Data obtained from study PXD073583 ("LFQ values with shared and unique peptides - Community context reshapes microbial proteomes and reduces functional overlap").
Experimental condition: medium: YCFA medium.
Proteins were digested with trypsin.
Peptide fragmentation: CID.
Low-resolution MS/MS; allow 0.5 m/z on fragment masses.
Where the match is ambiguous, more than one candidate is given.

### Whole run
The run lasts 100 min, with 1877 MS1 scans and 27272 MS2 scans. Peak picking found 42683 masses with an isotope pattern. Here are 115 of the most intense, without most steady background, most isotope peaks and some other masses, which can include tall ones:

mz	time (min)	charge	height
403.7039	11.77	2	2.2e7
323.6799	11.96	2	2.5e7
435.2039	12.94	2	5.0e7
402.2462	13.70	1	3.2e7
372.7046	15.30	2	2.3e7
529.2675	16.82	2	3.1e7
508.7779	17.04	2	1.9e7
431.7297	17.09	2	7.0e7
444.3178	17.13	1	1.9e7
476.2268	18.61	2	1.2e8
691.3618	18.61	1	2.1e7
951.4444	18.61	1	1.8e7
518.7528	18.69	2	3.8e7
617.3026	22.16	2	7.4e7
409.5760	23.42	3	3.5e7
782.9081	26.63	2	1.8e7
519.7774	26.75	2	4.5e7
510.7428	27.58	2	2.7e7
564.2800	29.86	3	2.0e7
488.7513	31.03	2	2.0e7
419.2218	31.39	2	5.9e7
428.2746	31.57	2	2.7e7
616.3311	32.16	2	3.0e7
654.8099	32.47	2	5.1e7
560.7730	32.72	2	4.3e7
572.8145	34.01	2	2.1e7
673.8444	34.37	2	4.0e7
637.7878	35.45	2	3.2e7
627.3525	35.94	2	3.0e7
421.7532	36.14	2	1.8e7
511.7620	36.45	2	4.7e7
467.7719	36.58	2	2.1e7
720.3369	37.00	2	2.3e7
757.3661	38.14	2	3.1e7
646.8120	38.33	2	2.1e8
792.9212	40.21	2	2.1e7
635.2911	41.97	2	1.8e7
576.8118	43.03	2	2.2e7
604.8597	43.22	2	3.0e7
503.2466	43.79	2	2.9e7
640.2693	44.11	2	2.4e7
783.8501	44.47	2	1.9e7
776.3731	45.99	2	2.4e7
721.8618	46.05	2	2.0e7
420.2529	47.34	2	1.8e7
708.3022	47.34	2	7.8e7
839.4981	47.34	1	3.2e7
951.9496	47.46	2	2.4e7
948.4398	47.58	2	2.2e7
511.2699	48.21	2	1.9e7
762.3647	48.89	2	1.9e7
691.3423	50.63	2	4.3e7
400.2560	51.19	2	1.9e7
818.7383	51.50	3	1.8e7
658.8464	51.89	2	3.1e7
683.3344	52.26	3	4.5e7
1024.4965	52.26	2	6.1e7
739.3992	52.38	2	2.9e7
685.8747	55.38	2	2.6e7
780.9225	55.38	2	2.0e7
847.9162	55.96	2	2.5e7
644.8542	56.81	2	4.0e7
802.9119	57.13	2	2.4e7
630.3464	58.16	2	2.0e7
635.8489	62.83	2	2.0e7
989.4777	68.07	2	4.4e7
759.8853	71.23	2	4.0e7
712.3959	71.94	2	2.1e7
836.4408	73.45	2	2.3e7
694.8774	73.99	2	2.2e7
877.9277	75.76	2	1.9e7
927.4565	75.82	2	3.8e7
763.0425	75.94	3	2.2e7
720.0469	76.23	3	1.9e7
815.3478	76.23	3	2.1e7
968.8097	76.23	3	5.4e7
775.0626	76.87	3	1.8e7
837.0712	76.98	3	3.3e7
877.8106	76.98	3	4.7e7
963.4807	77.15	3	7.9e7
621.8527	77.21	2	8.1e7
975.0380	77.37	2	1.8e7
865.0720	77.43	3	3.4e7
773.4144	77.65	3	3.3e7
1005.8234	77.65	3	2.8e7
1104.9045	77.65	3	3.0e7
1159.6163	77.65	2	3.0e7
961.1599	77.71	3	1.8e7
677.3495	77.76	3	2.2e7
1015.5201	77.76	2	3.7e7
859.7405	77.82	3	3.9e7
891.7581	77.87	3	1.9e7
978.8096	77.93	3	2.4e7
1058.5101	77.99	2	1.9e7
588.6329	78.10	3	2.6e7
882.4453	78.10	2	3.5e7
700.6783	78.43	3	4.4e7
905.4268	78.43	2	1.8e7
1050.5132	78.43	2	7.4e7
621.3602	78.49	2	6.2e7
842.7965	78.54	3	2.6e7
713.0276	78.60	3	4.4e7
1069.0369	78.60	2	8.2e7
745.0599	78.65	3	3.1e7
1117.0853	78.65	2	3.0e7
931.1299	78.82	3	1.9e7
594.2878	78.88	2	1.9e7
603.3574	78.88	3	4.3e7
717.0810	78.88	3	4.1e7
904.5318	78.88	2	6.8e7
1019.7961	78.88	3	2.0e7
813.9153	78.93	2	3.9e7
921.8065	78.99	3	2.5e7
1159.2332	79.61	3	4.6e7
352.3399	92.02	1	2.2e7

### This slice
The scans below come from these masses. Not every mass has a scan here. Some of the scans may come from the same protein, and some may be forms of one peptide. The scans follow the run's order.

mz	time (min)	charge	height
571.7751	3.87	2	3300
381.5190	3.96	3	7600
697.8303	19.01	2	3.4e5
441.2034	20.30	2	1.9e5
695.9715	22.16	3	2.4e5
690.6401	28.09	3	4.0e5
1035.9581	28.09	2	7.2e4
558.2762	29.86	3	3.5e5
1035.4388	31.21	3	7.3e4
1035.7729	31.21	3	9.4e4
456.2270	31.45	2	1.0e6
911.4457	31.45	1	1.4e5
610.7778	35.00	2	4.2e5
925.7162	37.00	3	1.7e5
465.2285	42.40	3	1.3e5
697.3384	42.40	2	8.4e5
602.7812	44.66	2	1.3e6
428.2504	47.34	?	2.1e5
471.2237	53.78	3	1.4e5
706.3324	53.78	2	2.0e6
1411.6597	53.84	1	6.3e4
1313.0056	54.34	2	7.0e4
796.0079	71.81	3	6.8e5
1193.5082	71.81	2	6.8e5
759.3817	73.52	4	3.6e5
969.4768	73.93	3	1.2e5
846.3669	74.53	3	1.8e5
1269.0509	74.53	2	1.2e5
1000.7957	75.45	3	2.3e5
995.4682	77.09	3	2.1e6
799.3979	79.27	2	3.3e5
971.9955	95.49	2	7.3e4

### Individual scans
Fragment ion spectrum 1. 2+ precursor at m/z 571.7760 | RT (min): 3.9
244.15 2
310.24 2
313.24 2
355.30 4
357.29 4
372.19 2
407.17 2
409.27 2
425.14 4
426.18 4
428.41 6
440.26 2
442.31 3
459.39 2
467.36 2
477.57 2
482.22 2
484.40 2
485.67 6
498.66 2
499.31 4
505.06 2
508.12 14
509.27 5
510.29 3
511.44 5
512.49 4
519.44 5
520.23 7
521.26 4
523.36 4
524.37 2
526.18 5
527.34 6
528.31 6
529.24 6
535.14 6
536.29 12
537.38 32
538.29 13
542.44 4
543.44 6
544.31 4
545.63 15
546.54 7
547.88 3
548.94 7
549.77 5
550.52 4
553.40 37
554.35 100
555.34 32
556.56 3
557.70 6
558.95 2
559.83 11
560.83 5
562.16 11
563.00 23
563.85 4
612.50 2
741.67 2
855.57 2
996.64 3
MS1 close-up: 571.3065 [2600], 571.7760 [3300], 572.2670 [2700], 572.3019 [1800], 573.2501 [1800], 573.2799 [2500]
Candidates, best first:
  TADNEKEHAK	90%
Assigned peaks: 355.30 y3; 484.40 y4; 563.00 precursor-H2O++; 855.57 y7

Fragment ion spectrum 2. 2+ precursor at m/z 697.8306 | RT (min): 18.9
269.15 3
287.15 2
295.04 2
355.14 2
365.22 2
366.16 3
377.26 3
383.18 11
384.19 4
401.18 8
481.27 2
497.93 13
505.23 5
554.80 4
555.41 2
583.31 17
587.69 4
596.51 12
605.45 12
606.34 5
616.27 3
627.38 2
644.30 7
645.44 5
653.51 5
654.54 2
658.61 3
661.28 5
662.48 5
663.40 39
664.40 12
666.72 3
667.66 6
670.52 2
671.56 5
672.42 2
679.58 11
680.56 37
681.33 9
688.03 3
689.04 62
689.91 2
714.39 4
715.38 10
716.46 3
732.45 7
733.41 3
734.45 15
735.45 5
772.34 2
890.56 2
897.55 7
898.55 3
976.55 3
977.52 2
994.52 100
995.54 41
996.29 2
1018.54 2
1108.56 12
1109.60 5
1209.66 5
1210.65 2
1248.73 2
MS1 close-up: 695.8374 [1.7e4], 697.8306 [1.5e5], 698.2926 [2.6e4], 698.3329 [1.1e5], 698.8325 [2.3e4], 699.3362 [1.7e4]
Candidates, best first:
  ANTNPYAGTQTEK	99%
Assigned peaks: 269.15 b3-H2O; 287.15 b3; 377.26 y3; 383.18 b4-H2O; 401.18 b4; 481.27 b5-NH3; 497.93 y9++; 505.23 y4; 554.80 y10++; 596.51 y11-H2O++; 605.45 y11++; 606.34 y5; 644.30 b6-NH3; 661.28 b6; 663.40 y6; 664.40 y6 isotope; 689.04 precursor-H2O++; 714.39 b7-H2O; 715.38 b7-NH3; 732.45 b7; 733.41 b7 isotope; 734.45 y7; 735.45 y7 isotope; 772.34 b8-NH3; 890.56 b9; 897.55 y8; 898.55 y8 isotope; 976.55 y9-H2O; 994.52 y9; 995.54 y9 isotope; 1018.54 b10; 1108.56 y10; 1109.60 y10 isotope; 1209.66 y11; 1210.65 y11 isotope; 1248.73 b12

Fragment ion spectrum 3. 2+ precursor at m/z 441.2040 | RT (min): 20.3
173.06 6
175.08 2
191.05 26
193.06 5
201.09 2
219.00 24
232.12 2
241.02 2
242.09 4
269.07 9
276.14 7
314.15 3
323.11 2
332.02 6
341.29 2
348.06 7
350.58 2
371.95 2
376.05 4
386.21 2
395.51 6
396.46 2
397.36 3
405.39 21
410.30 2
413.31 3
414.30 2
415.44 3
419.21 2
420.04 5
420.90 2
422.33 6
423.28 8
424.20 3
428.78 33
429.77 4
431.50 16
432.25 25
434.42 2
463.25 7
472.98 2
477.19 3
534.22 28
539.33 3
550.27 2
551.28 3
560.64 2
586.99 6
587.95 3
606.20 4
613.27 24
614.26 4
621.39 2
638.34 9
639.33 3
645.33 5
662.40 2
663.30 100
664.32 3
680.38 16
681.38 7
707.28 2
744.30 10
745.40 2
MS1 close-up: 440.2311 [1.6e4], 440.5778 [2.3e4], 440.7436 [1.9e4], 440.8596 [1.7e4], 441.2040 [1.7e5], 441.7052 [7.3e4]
Candidates, best first:
  AFEEETR	80%
  something unlisted	20%
Assigned peaks: 175.08 y1; 191.05 a2; 201.09 b2-H2O; 219.00 b2; 276.14 y2; 348.06 b3; 405.39 y3; 432.25 precursor-H2O++; 477.19 b4; 534.22 y4; 606.20 b5; 645.33 y5-H2O; 663.30 y5; 664.32 y5 isotope; 707.28 b6

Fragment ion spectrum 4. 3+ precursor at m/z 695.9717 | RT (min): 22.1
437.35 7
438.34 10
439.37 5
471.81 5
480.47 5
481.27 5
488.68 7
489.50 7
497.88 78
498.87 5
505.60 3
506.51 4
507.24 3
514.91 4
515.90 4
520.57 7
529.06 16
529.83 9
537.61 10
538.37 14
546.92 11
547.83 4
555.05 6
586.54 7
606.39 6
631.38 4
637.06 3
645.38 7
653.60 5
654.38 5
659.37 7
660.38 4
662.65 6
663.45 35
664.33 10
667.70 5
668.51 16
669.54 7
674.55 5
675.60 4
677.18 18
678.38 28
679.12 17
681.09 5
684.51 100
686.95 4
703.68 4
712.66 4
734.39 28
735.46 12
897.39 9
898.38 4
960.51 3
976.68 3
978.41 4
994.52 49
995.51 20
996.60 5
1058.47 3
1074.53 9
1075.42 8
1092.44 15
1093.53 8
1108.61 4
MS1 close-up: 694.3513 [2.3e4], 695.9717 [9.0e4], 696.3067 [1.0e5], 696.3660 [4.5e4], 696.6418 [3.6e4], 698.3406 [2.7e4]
Relative to scan 2, the neutral mass is about 691.25 Da heavier. The peaks in common include that scan's y5, y6, y7, y8, y9, y9++ and y10. Moved by the same mass: scan 2's b3 to 978.41 (b9 here), b4 to 1092.44 (b10 here).
Candidates, best first:
  EGDKDM(+15.99)ANTNPYAGTQTEK	99%
Assigned peaks: 497.88 y9++; 546.92 b10++; 606.39 y5; 645.38 y6-H2O; 663.45 y6; 664.33 y6 isotope; 677.18 b12++; 734.39 y7; 735.46 y7 isotope; 897.39 y8; 898.38 y8 isotope; 978.41 b9; 994.52 y9; 995.51 y9 isotope; 1074.53 b10-H2O; 1092.44 b10; 1093.53 b10 isotope; 1108.61 y10

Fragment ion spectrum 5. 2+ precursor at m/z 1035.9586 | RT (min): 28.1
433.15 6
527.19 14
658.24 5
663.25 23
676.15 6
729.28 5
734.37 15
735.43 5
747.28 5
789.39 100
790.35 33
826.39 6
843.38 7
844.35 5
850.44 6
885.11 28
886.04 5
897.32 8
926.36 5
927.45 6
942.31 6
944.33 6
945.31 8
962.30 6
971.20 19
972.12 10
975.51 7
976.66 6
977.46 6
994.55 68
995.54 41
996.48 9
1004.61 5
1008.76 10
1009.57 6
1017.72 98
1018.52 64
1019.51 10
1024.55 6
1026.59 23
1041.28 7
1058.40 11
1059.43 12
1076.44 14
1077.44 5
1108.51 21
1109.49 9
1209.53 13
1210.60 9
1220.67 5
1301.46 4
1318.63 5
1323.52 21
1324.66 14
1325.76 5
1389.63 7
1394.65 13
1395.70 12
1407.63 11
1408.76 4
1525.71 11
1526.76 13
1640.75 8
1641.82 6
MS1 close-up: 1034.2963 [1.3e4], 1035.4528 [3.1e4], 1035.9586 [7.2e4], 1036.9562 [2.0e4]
Candidates, best first:
  EGDKDMANTNPYAGTQTEK with an M+1 precursor	99%
Assigned peaks: 527.19 b5-H2O; 658.24 b6-H2O; 663.25 y6; 676.15 b6; 729.28 b7-H2O; 734.37 y7; 735.43 y7 isotope; 747.28 b7; 843.38 b8-H2O; 885.11 y16++; 897.32 y8; 944.33 b9-H2O; 945.31 b9-NH3; 962.30 b9; 971.20 y18++; 977.46 y9-NH3; 994.55 y9; 995.54 y9 isotope; 1026.59 precursor-H2O++; 1058.40 b10-H2O; 1059.43 b10-NH3; 1076.44 b10; 1077.44 b10 isotope; 1108.51 y10; 1109.49 y10 isotope; 1209.53 y11; 1210.60 y11 isotope; 1318.63 b12-H2O; 1323.52 y12; 1324.66 y12 isotope; 1389.63 b13-H2O; 1394.65 y13; 1395.70 y13 isotope; 1407.63 b13; 1408.76 b13 isotope; 1525.71 y14; 1526.76 y14 isotope; 1640.75 y15; 1641.82 y15 isotope

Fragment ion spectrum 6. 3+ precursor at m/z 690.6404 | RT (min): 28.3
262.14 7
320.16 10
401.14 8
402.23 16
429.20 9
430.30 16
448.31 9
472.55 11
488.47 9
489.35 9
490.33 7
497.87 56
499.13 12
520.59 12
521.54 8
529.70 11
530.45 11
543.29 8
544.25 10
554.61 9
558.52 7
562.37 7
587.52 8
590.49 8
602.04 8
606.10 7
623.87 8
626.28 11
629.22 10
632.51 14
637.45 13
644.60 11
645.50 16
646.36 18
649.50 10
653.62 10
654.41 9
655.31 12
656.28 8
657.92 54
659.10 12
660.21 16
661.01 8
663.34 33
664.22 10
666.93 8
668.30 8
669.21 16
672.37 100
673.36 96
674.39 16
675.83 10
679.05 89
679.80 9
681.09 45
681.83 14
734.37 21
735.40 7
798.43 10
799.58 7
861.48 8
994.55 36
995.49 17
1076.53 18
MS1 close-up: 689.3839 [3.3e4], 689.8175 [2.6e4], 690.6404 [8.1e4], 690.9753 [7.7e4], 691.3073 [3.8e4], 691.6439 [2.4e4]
Relative to scan 4, the neutral mass is about 15.99 Da lighter. Shared peaks include that scan's y6, y7, y9 and y9++. Shifted by that mass: that scan's b10 to 1076.53.
Candidates, best first:
  EGDKDMANTNPYAGTQTEK	99%
Assigned peaks: 402.23 a4; 430.30 b4; 497.87 y9++; 587.52 b11++; 590.49 y16+++; 646.36 y6-NH3; 663.34 y6; 664.22 y6 isotope; 734.37 y7; 735.40 y7 isotope; 861.48 b8; 994.55 y9; 995.49 y9 isotope; 1076.53 b10

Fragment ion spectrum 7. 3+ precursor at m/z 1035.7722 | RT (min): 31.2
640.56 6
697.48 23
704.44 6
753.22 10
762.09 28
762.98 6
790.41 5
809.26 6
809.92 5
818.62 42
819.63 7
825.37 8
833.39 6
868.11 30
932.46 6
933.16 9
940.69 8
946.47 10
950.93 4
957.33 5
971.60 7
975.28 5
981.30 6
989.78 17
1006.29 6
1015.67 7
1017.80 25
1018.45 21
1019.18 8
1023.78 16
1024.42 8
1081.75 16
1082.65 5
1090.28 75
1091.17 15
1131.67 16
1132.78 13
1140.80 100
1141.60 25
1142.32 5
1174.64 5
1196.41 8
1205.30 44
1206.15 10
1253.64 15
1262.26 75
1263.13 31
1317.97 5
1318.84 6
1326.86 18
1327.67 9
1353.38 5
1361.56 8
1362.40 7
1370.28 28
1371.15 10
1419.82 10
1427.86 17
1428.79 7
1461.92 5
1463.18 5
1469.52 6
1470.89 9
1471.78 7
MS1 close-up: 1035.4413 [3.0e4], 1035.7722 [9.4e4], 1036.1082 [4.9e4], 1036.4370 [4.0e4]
Candidates, best first:
  YSDSENETSNNEVLENTDTEENNKNSK with an M+1 precursor	65%
  YSDSENETSNN(+0.98)EVLENTDTEENNKNSK	15%
  YSDSENETSN(+0.98)NEVLENTDTEENNKNSK	10%
The extra dalton could be deamidation or an isotope peak.
Assigned peaks (best match): 697.48 y12++; 704.44 y6; 762.09 y13++; 818.62 y14++; 825.37 b7; 833.39 y7; 868.11 y15++; 932.46 y16++; 989.78 y17++; 1090.28 y19++; 1131.67 y20-H2O++; 1140.80 y20++; 1205.30 y21++; 1262.26 y22++; 1326.86 y23++; 1353.38 b12-NH3; 1370.28 y24++ or b24-H2O++; 1427.86 y25++; 1469.52 b13; 1470.89 b26-H2O++ or y26++

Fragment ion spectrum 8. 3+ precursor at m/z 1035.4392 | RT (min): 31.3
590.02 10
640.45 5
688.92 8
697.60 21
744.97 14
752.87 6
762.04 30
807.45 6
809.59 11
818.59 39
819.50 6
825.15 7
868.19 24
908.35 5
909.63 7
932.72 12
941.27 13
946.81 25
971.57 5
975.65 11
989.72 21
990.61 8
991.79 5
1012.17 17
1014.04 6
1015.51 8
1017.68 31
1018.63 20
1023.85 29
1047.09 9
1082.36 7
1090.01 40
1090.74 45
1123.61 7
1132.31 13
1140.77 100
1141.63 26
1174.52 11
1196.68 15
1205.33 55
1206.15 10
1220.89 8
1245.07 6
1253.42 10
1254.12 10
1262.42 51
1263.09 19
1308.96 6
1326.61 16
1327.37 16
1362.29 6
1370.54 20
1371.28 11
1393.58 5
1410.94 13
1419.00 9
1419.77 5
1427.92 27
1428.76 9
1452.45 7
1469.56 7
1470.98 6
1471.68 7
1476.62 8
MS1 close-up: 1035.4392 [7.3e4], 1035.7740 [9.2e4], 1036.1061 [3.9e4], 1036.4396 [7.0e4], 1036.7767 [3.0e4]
Candidates, best first:
  YSDSENETSNNEVLENTDTEENNKNSK	99%
Assigned peaks: 640.45 y11++; 697.60 y12++; 752.87 y13-H2O++; 762.04 y13++; 809.59 y14-H2O++; 818.59 y14++; 825.15 b7; 868.19 y15++; 908.35 b8-H2O; 932.72 y16++; 989.72 y17++; 1090.01 y19++; 1140.77 y20++; 1205.33 y21++; 1262.42 y22++; 1326.61 y23++; 1370.54 b12; 1393.58 y12; 1427.92 y25++; 1469.56 b13

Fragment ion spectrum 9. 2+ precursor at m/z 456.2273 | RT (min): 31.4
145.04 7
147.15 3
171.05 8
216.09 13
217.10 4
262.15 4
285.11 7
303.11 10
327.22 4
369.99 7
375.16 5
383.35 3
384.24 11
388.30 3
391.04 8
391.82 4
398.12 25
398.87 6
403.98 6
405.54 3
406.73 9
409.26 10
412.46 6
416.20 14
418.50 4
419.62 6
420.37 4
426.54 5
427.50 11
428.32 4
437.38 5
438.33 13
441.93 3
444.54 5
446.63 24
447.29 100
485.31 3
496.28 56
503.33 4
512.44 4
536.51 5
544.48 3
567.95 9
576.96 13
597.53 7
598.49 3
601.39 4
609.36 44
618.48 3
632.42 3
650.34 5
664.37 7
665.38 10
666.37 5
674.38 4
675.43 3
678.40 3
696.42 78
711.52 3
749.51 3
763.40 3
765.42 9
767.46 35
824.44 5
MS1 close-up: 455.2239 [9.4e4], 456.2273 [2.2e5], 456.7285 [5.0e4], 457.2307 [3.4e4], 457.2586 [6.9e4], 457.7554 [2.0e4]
Candidates, best first:
  SGASLSFDK	99%
Assigned peaks: 145.04 b2; 147.15 y1; 216.09 b3; 262.15 y2; 285.11 b4-H2O; 303.11 b4; 384.24 y7++; 388.30 a5; 409.26 y3; 416.20 b5; 447.29 precursor-H2O++; 485.31 b6-H2O; 496.28 y4; 503.33 b6; 609.36 y5; 632.42 b7-H2O; 650.34 b7; 678.40 y6-H2O; 696.42 y6; 749.51 y7-H2O; 765.42 b8; 767.46 y7; 824.44 y8

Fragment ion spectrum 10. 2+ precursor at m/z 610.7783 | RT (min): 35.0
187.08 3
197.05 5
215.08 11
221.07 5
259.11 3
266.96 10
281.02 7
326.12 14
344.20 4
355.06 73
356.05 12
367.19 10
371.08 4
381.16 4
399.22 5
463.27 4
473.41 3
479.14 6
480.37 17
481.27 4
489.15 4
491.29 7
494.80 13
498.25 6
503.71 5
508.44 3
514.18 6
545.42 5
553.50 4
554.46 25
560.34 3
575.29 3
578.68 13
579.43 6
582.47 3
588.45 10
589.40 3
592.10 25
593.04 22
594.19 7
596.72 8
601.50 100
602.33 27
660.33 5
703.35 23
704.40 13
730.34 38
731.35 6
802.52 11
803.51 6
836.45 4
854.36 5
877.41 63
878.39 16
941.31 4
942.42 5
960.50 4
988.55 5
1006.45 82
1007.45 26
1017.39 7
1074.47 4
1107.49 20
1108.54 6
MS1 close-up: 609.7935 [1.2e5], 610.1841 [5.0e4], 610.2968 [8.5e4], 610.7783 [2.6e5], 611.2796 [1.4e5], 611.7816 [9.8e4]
Candidates, best first:
  ITEFESM(+15.99)YGK	99%
Assigned peaks: 215.08 b2; 326.12 b3-H2O; 344.20 b3; 367.19 y3; 463.27 a4; 473.41 b4-H2O; 491.29 b4; 494.80 y8-H2O++; 503.71 y8++; 514.18 y4; 554.46 y9++; 730.34 y6; 731.35 y6 isotope; 836.45 b7-H2O; 854.36 b7; 877.41 y7; 878.39 y7 isotope; 1006.45 y8; 1007.45 y8 isotope; 1017.39 b8; 1074.47 b9; 1107.49 y9; 1108.54 y9 isotope

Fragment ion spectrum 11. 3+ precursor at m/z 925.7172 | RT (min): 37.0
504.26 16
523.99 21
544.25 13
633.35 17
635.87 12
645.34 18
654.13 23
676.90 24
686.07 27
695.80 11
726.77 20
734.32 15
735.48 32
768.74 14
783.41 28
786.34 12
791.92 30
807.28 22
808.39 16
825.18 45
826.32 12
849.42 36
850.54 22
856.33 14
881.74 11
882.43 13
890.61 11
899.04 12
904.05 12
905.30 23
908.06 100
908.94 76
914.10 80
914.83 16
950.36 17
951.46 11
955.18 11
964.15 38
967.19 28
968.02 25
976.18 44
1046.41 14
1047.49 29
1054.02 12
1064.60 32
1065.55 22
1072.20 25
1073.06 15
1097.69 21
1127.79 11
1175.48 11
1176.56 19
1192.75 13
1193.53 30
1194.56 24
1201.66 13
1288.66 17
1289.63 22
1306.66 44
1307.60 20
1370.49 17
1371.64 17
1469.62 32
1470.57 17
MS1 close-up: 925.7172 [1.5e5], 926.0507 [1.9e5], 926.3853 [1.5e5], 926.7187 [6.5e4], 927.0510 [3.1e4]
Relative to scan 8, the neutral mass is about 329.17 Da lighter. Shared peaks include scan 8's b12 and b13. Moved by the same mass, divided by the ion's charge: scan 8's y12 to 1064.60 (y9 here), y17++ to 825.18 (y14++ here), y20++ to 976.18 (y17++ here), y22++ to 1097.69 (y19++ here).
Candidates, best first:
  YSDSENETSNNEVLENTDTEENNK	99%
Assigned peaks: 504.26 y4; 633.35 y5; 676.90 b12-H2O++; 686.07 b12++; 734.32 y6; 735.48 b13++; 791.92 b14++; 825.18 y14++; 849.42 y7; 850.54 y7 isotope; 856.33 b15++; 950.36 y8; 951.46 y8 isotope; 955.18 b17-H2O++; 964.15 b17++; 976.18 y17++; 1047.49 y9-NH3; 1064.60 y9; 1065.55 y9 isotope; 1072.20 b19++; 1097.69 y19++; 1176.56 y10-NH3; 1193.53 y10; 1194.56 y10 isotope; 1288.66 y11-H2O; 1289.63 y11-NH3; 1306.66 y11; 1307.60 y11 isotope; 1370.49 b12; 1371.64 b12 isotope; 1469.62 b13; 1470.57 b13 isotope

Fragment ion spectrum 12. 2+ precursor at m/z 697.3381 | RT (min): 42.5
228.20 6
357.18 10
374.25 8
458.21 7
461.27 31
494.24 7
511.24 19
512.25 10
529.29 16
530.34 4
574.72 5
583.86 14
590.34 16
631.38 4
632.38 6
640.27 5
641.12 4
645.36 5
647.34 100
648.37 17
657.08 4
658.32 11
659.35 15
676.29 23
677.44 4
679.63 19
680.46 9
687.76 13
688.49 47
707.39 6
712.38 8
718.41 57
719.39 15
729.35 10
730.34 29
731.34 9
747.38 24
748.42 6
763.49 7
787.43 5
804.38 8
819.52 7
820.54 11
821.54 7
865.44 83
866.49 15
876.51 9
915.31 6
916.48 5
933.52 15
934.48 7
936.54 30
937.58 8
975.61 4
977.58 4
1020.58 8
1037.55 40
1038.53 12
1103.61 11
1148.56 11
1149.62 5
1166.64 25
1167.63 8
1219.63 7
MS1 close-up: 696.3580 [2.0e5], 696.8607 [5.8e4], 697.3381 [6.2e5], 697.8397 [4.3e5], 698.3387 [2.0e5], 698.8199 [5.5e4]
Candidates, best first:
  NLETAFAGESQAR	99%
Assigned peaks: 357.18 b3; 374.25 y3; 458.21 b4; 461.27 y4; 511.24 b5-H2O; 529.29 b5; 530.34 b5 isotope; 583.86 y11++; 590.34 y5; 631.38 y12-H2O++; 640.27 y12++; 647.34 y6; 648.37 y6 isotope; 658.32 b6-H2O; 659.35 b6-NH3; 676.29 b6; 677.44 b6 isotope; 688.49 precursor-H2O++; 718.41 y7; 719.39 y7 isotope; 729.35 b7-H2O; 730.34 b7-NH3; 731.34 b7-NH3 isotope; 747.38 b7; 748.42 b7 isotope; 787.43 b8-NH3; 804.38 b8; 865.44 y8; 866.49 y8 isotope; 933.52 b9; 934.48 b9 isotope; 936.54 y9; 937.58 y9 isotope; 1037.55 y10; 1038.53 y10 isotope; 1148.56 b11; 1166.64 y11; 1167.63 y11 isotope; 1219.63 b12

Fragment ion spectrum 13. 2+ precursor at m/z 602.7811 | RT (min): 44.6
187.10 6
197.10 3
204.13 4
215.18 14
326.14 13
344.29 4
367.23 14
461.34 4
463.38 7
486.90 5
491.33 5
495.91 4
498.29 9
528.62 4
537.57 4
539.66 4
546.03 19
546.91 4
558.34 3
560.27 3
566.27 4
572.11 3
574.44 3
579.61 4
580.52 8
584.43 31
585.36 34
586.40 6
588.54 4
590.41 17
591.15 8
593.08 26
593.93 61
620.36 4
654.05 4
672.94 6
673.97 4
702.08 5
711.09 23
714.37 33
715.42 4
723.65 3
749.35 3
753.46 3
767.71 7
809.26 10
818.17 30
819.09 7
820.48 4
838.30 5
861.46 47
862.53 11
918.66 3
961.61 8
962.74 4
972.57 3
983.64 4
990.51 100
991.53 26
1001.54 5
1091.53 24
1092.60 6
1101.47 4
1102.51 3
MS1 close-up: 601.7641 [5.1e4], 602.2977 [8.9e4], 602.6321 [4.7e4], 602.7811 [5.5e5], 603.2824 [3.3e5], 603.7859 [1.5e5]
Against scan 10, the neutral mass is about 15.99 Da lighter. Recurring here: that scan's b2, b3, b4 and y3. Moved by the same mass: that scan's b7 to 838.30, b8 to 1001.54, y4 to 498.29, y6 to 714.37, y7 to 861.46.
Candidates, best first:
  ITEFESMYGK	99%
Assigned peaks: 197.10 b2-H2O; 204.13 y2; 215.18 b2; 326.14 b3-H2O; 344.29 b3; 367.23 y3; 463.38 a4; 491.33 b4; 495.91 y8++; 498.29 y4; 585.36 y5; 586.40 y5 isotope; 593.93 precursor-H2O++; 620.36 b5; 714.37 y6; 715.42 y6 isotope; 820.48 b7-H2O; 838.30 b7; 861.46 y7; 862.53 y7 isotope; 990.51 y8; 991.53 y8 isotope; 1001.54 b8; 1091.53 y9; 1092.60 y9 isotope

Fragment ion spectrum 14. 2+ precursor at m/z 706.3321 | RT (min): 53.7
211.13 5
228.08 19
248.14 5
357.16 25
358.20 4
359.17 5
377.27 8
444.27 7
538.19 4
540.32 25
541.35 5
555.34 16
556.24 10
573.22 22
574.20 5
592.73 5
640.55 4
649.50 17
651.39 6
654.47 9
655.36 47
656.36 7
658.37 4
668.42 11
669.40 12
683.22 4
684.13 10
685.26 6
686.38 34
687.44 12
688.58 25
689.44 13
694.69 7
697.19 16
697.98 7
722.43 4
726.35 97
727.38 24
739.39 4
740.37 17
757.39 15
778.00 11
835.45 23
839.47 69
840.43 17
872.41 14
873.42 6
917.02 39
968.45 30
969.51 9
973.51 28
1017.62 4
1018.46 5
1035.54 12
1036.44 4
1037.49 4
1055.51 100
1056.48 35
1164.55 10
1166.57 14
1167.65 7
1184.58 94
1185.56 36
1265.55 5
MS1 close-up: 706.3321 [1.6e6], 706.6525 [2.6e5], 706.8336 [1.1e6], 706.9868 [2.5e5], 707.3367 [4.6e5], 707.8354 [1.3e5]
Candidates, best first:
  NLESEIADYETK	99%
Assigned peaks: 211.13 b2-NH3; 228.08 b2; 248.14 y2; 357.16 b3; 358.20 b3 isotope; 359.17 y3-H2O; 377.27 y3; 444.27 b4; 540.32 y4; 541.35 y4 isotope; 555.34 b5-H2O; 573.22 b5; 574.20 b5 isotope; 592.73 y10++; 649.50 y11++; 655.36 y5; 656.36 y5 isotope; 658.37 a6; 668.42 b6-H2O; 669.40 b6-NH3; 686.38 b6; 687.44 b6 isotope; 697.19 precursor-H2O++; 726.35 y6; 727.38 y6 isotope; 739.39 b7-H2O; 740.37 b7-NH3; 757.39 b7; 839.47 y7; 840.43 y7 isotope; 872.41 b8; 873.42 b8 isotope; 968.45 y8; 969.51 y8 isotope; 1018.46 b9-NH3; 1035.54 b9; 1036.44 b9 isotope; 1037.49 y9-H2O; 1055.51 y9; 1056.48 y9 isotope; 1164.55 b10; 1166.57 y10-H2O; 1167.65 y10-H2O isotope; 1184.58 y10; 1185.56 y10 isotope; 1265.55 b11

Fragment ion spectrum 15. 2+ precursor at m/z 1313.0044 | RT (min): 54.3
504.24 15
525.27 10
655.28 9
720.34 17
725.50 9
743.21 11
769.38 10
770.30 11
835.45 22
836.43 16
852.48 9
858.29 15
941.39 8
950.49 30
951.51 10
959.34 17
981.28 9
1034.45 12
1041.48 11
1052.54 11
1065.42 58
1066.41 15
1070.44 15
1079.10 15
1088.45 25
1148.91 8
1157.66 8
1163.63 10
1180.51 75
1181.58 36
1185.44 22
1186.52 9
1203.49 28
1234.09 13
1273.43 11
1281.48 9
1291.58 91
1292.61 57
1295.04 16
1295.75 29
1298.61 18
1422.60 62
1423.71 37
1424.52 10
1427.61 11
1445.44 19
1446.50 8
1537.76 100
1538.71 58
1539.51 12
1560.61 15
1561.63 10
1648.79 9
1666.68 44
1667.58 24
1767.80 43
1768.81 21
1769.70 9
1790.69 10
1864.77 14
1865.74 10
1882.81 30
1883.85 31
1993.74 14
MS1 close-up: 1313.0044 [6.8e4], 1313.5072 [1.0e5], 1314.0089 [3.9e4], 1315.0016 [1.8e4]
Candidates, best first:
  ASYEYEDTEDIEDDDDTDDLEK	99%
Assigned peaks: 504.24 y4; 655.28 y11++; 720.34 y6; 743.21 b6; 769.38 y13++; 835.45 y7; 858.29 b7; 941.39 b8-H2O; 950.49 y8; 951.51 y8 isotope; 959.34 b8; 1065.42 y9; 1066.41 y9 isotope; 1070.44 b9-H2O; 1079.10 y18-H2O++; 1088.45 b9; 1180.51 y10; 1181.58 y10 isotope; 1185.44 b10-H2O; 1186.52 b10-H2O isotope; 1203.49 b10; 1234.09 y20++; 1298.61 b11-H2O; 1422.60 y12; 1423.71 y12 isotope; 1427.61 b12-H2O; 1537.76 y13; 1538.71 y13 isotope; 1560.61 b13; 1561.63 b13 isotope; 1666.68 y14; 1667.58 y14 isotope; 1767.80 y15; 1768.81 y15 isotope; 1790.69 b15; 1864.77 y16-H2O; 1882.81 y16; 1883.85 y16 isotope

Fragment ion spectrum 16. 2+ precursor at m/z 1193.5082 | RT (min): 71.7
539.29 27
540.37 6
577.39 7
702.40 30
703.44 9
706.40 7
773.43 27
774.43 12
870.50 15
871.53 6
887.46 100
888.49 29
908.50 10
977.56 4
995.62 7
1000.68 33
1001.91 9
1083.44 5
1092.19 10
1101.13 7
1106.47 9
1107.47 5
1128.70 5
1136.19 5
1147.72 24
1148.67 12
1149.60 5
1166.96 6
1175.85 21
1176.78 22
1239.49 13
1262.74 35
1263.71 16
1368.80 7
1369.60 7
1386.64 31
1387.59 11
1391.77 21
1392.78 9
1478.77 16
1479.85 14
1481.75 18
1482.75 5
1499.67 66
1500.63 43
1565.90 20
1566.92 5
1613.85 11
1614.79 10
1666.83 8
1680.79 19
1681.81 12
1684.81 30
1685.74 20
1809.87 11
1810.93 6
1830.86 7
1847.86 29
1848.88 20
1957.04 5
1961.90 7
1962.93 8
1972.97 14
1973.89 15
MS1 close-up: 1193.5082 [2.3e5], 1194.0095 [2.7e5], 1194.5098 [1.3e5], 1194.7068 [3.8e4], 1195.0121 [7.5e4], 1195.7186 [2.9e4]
Candidates, best first:
  DAQVYEDSSEDFINAYNSYR	99%
Assigned peaks: 539.29 y4; 540.37 y4 isotope; 577.39 b5; 702.40 y5; 703.44 y5 isotope; 706.40 b6; 773.43 y6; 774.43 y6 isotope; 870.50 y7-NH3; 871.53 y7-NH3 isotope; 887.46 y7; 888.49 y7 isotope; 908.50 b8; 977.56 b9-H2O; 995.62 b9; 1000.68 y8; 1106.47 b10-H2O; 1136.19 y19++; 1147.72 y9; 1148.67 y9 isotope; 1239.49 b11; 1262.74 y10; 1263.71 y10 isotope; 1369.60 b12-NH3; 1386.64 b12; 1387.59 b12 isotope; 1391.77 y11; 1392.78 y11 isotope; 1478.77 y12; 1479.85 y12 isotope; 1481.75 b13-H2O; 1499.67 b13; 1500.63 b13 isotope; 1565.90 y13; 1566.92 y13 isotope; 1613.85 b14; 1614.79 b14 isotope; 1666.83 b15-H2O; 1680.79 y14; 1681.81 y14 isotope; 1684.81 b15; 1685.74 b15 isotope; 1809.87 y15; 1810.93 y15 isotope; 1830.86 b16-NH3; 1847.86 b16; 1848.88 b16 isotope; 1961.90 b17; 1962.93 b17 isotope; 1972.97 y16; 1973.89 y16 isotope

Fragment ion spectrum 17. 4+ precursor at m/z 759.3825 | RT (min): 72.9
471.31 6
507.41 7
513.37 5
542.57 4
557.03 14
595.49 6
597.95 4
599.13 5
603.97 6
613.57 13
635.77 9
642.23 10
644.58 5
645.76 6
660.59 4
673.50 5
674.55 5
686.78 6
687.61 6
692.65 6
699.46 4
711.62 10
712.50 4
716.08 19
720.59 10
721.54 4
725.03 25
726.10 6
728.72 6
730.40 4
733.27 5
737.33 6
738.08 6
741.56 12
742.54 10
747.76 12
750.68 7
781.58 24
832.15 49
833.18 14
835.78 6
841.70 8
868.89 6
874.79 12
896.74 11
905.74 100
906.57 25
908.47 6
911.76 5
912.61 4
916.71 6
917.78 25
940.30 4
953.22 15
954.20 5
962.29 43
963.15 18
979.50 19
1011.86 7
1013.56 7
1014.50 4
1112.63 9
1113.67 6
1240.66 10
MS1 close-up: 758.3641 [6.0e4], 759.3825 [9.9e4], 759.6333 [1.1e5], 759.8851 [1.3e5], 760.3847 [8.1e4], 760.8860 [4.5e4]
Candidates, best first:
  VGQEVEKDQVLFTLEDAESEELEAAKK	99%
Assigned peaks: 513.37 b5; 557.03 b10++; 613.57 b11++; 642.23 b6; 716.08 y13-H2O++; 725.03 y13++; 781.58 y14++; 832.15 y15++; 841.70 y22+++; 874.79 y23+++; 905.74 y16++; 917.78 y24+++ or y8; 953.22 y17-H2O++; 962.29 y17++; 979.50 y26+++; 1013.56 b9; 1014.50 b9 isotope; 1112.63 b10; 1113.67 b10 isotope

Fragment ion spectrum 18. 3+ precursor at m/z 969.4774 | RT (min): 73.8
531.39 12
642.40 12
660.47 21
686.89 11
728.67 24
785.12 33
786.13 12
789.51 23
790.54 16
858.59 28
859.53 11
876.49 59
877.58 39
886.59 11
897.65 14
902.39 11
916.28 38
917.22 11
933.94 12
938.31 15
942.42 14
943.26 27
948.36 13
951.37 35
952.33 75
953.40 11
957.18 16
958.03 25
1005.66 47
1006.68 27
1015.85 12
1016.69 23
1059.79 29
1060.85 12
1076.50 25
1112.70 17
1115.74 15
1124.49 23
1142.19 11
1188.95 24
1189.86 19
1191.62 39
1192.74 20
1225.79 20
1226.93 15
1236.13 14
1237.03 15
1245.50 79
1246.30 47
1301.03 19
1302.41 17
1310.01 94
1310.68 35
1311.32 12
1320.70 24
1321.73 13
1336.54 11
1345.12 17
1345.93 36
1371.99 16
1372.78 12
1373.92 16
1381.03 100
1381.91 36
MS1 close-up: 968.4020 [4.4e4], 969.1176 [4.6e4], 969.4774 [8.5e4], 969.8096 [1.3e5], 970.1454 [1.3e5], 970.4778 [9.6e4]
Candidates, best first:
  VGQEVEKDQVLFTLEDAESEELEAAK	99%
Assigned peaks: 531.39 y5; 642.40 b6; 660.47 y6; 785.12 b14-H2O++; 789.51 y7; 858.59 b15++ or y8-H2O; 876.49 y8; 877.58 y8 isotope; 916.28 b16++; 951.37 b17++; 1005.66 y9; 1006.68 y9 isotope; 1059.79 b19++; 1076.50 y10; 1112.70 b10; 1191.62 y11; 1192.74 y11 isotope; 1225.79 b11; 1226.93 b11 isotope; 1236.13 b22-H2O++; 1245.50 b22++; 1310.01 b23++; 1320.70 y12; 1321.73 y12 isotope; 1381.03 b25++

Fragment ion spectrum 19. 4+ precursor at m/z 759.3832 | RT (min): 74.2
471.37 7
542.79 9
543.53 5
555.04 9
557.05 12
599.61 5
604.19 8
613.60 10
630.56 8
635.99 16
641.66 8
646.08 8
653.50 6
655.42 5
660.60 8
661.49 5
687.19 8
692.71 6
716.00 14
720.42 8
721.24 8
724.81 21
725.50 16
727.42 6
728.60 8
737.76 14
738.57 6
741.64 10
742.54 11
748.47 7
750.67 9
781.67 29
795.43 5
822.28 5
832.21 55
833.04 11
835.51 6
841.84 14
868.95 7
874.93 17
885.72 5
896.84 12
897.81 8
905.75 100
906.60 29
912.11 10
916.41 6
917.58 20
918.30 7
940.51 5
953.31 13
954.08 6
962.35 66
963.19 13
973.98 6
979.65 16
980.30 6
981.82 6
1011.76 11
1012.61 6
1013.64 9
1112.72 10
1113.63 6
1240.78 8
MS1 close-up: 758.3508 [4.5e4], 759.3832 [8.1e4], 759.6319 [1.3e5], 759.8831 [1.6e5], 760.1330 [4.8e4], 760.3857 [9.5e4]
The same precursor as scan 17. The peaks in common include scan 17's b10, b10++, b11++, y13++, y14++, y15++, y16++ and y17++.
Candidates, best first:
  VGQEVEKDQVLFTLEDAESEELEAAKK	99%
Assigned peaks: 557.05 b10++; 613.60 b11++; 687.19 b12++; 716.00 y13-H2O++; 724.81 y13++; 737.76 b13++; 781.67 y14++; 832.21 y15++; 905.75 y16++; 917.58 y8; 962.35 y17++; 1011.76 y18++; 1013.64 b9; 1112.72 b10; 1113.63 b10 isotope

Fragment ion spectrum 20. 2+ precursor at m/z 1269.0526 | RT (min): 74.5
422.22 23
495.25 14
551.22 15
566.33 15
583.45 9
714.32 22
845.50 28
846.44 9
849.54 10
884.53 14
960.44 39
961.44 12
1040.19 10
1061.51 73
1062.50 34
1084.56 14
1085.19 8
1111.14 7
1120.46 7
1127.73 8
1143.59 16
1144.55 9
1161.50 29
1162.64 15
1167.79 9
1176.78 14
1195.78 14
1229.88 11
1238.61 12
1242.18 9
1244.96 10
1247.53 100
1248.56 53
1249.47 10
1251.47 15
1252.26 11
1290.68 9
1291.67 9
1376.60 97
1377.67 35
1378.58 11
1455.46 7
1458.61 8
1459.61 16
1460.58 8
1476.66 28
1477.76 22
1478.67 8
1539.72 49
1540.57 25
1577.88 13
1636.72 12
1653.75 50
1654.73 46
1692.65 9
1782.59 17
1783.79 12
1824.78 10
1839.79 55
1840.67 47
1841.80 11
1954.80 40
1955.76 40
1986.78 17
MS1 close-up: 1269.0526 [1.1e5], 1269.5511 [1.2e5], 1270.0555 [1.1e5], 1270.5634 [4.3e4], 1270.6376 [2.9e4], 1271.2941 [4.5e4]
Candidates, best first:
  ANLAAAADGENYEWTDMYEGFAK	99%
Assigned peaks: 422.22 y4; 495.25 b6-NH3; 551.22 y5; 566.33 b7-NH3; 583.45 b7; 714.32 y6; 845.50 y7; 846.44 y7 isotope; 884.53 b10; 960.44 y8; 961.44 y8 isotope; 1061.51 y9; 1062.50 y9 isotope; 1084.56 y19++; 1111.14 y20-H2O++; 1120.46 y20++; 1143.59 b12-H2O; 1161.50 b12; 1162.64 b12 isotope; 1176.78 y21++; 1247.53 y10; 1248.56 y10 isotope; 1290.68 b13; 1291.67 b13 isotope; 1376.60 y11; 1377.67 y11 isotope; 1458.61 b14-H2O; 1459.61 b14-NH3; 1460.58 b14-NH3 isotope; 1476.66 b14; 1477.76 b14 isotope; 1539.72 y12; 1540.57 y12 isotope; 1636.72 y13-NH3; 1653.75 y13; 1654.73 y13 isotope; 1692.65 b16; 1839.79 y15; 1840.67 y15 isotope; 1954.80 y16; 1955.76 y16 isotope; 1986.78 b18

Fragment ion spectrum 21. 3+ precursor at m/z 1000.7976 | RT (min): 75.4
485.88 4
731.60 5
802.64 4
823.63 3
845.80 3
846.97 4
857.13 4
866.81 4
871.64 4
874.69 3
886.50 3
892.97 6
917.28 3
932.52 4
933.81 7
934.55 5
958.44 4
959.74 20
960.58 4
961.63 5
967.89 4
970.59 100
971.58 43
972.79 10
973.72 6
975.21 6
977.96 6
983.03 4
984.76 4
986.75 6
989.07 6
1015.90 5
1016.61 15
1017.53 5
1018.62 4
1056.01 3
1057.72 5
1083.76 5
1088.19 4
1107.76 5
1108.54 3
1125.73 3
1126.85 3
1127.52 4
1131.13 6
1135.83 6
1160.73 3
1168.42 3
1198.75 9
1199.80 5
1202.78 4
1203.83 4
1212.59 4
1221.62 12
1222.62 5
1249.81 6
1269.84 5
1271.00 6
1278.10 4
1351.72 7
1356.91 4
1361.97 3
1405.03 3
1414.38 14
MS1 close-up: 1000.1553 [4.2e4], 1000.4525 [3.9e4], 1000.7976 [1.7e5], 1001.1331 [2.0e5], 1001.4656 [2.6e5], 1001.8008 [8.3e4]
Candidates, best first:
  EAEDAKDAYDLEM(+15.99)FSADIPAADIQSIR	90%
Assigned peaks: 959.74 b17++; 970.59 y9; 971.58 y9 isotope; 1083.76 y10; 1198.75 y11; 1199.80 y11 isotope; 1221.62 b11; 1222.62 b11 isotope; 1249.81 b23++

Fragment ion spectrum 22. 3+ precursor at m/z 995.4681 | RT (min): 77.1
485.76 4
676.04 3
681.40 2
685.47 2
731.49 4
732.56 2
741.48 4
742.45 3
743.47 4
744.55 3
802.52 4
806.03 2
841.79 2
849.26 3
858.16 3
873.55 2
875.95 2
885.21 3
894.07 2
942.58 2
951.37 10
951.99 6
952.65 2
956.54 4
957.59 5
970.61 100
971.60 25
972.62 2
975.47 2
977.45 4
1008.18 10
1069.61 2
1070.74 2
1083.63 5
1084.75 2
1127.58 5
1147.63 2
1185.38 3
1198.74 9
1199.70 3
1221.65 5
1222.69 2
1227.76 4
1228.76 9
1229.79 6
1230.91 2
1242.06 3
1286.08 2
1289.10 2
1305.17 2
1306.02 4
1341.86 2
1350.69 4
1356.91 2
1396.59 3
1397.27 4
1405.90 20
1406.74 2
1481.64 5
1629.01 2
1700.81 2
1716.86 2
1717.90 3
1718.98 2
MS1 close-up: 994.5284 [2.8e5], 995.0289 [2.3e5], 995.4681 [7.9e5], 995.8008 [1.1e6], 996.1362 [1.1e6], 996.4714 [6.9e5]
Against scan 21, this peptide measures about 15.99 Da lighter. The peaks in common include scan 21's b11, y9 and y11. Shifted by that mass, divided by the ion's charge: that scan's b17++ to 951.37.
Candidates, best first:
  EAEDAKDAYDLEMFSADIPAADIQSIR	99%
Assigned peaks: 676.04 b12++; 731.49 y6; 732.56 y6 isotope; 743.47 y14-H2O++; 802.52 y7; 806.03 b14-H2O++; 873.55 y8; 894.07 b16++; 951.37 b17++; 970.61 y9; 971.60 y9 isotope; 1008.18 b18++; 1127.58 b21++; 1198.74 y11; 1199.70 y11 isotope; 1221.65 b11; 1222.69 b11 isotope; 1350.69 b12; 1356.91 y13; 1405.90 b26++; 1481.64 b13

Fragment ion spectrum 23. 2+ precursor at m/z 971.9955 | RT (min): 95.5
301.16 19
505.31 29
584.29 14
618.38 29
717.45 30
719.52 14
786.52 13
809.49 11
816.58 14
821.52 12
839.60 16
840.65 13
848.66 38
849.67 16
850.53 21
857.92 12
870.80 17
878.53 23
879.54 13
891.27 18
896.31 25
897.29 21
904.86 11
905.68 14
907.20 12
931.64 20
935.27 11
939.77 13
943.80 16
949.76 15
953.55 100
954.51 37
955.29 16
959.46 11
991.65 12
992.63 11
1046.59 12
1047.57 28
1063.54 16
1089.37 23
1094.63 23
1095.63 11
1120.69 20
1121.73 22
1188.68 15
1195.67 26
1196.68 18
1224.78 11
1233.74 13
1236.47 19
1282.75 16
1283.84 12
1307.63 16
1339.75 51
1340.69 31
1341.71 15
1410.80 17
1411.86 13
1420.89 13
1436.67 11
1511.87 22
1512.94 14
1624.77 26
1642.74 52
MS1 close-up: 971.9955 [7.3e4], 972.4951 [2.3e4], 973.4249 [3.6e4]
Candidates, best first:
  GTGTLTAGSTYDVVITQTR with an M+2 precursor	90%
Assigned peaks: 505.31 y4; 584.29 b7-H2O; 618.38 y5; 717.45 y6; 816.58 y7; 931.64 y8; 1094.63 y9; 1095.63 y9 isotope; 1195.67 y10; 1196.68 y10 isotope; 1282.75 y11; 1283.84 y11 isotope; 1339.75 y12; 1340.69 y12 isotope; 1410.80 y13; 1411.86 y13 isotope; 1436.67 b15; 1511.87 y14; 1512.94 y14 isotope; 1624.77 y15

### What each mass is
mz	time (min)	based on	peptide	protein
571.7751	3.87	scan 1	TADNEKEHAK	Rubrerythrin (A0A1M5Z3B4)
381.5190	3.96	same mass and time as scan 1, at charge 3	TADNEKEHAK	Rubrerythrin (A0A1M5Z3B4)
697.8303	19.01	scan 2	ANTNPYAGTQTEK	Rubrerythrin (A0A1M5Z3B4)
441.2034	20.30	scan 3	AFEEETR (uncertain)	Multidrug efflux pump subunit AcrA (Membrane-fusion protein) (A0A1M5T5S8), if the peptide is right
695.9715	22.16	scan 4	EGDKDM(+15.99)ANTNPYAGTQTEK	Rubrerythrin (A0A1M5Z3B4)
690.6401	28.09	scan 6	EGDKDMANTNPYAGTQTEK	Rubrerythrin (A0A1M5Z3B4)
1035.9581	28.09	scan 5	EGDKDMANTNPYAGTQTEK with an M+1 precursor	Rubrerythrin (A0A1M5Z3B4)
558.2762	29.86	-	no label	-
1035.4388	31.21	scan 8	YSDSENETSNNEVLENTDTEENNKNSK	Multidrug efflux pump subunit AcrA (Membrane-fusion protein) (A0A1M5T5S8)
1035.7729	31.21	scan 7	YSDSENETSNNEVLENTDTEENNKNSK with an M+1 precursor (uncertain)	Multidrug efflux pump subunit AcrA (Membrane-fusion protein) (A0A1M5T5S8)
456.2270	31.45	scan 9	SGASLSFDK	Multidrug efflux pump subunit AcrA (Membrane-fusion protein) (A0A1M5T5S8)
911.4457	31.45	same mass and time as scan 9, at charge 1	SGASLSFDK	Multidrug efflux pump subunit AcrA (Membrane-fusion protein) (A0A1M5T5S8)
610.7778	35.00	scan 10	ITEFESM(+15.99)YGK	Multidrug efflux pump subunit AcrA (Membrane-fusion protein) (A0A1M5T5S8)
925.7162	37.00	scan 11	YSDSENETSNNEVLENTDTEENNK	Multidrug efflux pump subunit AcrA (Membrane-fusion protein) (A0A1M5T5S8)
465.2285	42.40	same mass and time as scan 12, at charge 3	NLETAFAGESQAR	Rubrerythrin (A0A1M5Z3B4)
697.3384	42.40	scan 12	NLETAFAGESQAR	Rubrerythrin (A0A1M5Z3B4)
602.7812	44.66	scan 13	ITEFESMYGK	Multidrug efflux pump subunit AcrA (Membrane-fusion protein) (A0A1M5T5S8)
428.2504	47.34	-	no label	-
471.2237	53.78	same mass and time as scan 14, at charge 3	NLESEIADYETK	Multidrug efflux pump subunit AcrA (Membrane-fusion protein) (A0A1M5T5S8)
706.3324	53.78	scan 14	NLESEIADYETK	Multidrug efflux pump subunit AcrA (Membrane-fusion protein) (A0A1M5T5S8)
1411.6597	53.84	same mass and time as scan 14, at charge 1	NLESEIADYETK	Multidrug efflux pump subunit AcrA (Membrane-fusion protein) (A0A1M5T5S8)
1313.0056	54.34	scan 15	ASYEYEDTEDIEDDDDTDDLEK	Multidrug efflux pump subunit AcrA (Membrane-fusion protein) (A0A1M5T5S8)
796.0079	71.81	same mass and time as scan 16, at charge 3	DAQVYEDSSEDFINAYNSYR	Multidrug efflux pump subunit AcrA (Membrane-fusion protein) (A0A1M5T5S8)
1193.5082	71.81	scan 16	DAQVYEDSSEDFINAYNSYR	Multidrug efflux pump subunit AcrA (Membrane-fusion protein) (A0A1M5T5S8)
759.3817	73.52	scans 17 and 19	VGQEVEKDQVLFTLEDAESEELEAAKK	Multidrug efflux pump subunit AcrA (Membrane-fusion protein) (A0A1M5T5S8)
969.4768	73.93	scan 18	VGQEVEKDQVLFTLEDAESEELEAAK	Multidrug efflux pump subunit AcrA (Membrane-fusion protein) (A0A1M5T5S8)
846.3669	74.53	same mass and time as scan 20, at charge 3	ANLAAAADGENYEWTDMYEGFAK	Rubrerythrin (A0A1M5Z3B4)
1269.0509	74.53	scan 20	ANLAAAADGENYEWTDMYEGFAK	Rubrerythrin (A0A1M5Z3B4)
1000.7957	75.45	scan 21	EAEDAKDAYDLEM(+15.99)FSADIPAADIQSIR	Multidrug efflux pump subunit AcrA (Membrane-fusion protein) (A0A1M5T5S8)
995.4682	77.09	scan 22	EAEDAKDAYDLEMFSADIPAADIQSIR	Multidrug efflux pump subunit AcrA (Membrane-fusion protein) (A0A1M5T5S8)
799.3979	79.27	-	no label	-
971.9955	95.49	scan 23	GTGTLTAGSTYDVVITQTR with an M+2 precursor	Multidrug efflux pump subunit AcrA (Membrane-fusion protein) (A0A1M5T5S8)

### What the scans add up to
- Scans 1, 2, 4, 5, 6, 12 and 20: 5 peptides of Rubrerythrin (SAMN02745229_01970, A0A1M5Z3B4, Butyrivibrio fibrisolvens). These scans cover residues 46-77, 102-111 and 125-147 of its 231 residues.
- Scans 7, 8, 9, 10, 11, 13, 14, 15, 16, 17, 18, 19, 21, 22 and 23: 11 peptides of Multidrug efflux pump subunit AcrA (Membrane-fusion protein) (SAMN02745229_00488, A0A1M5T5S8, Butyrivibrio fibrisolvens). These scans cover residues 34-60, 72-93, 176-194, 203-265 and 339-380 of its 674 residues. Scan 3 may belong here too.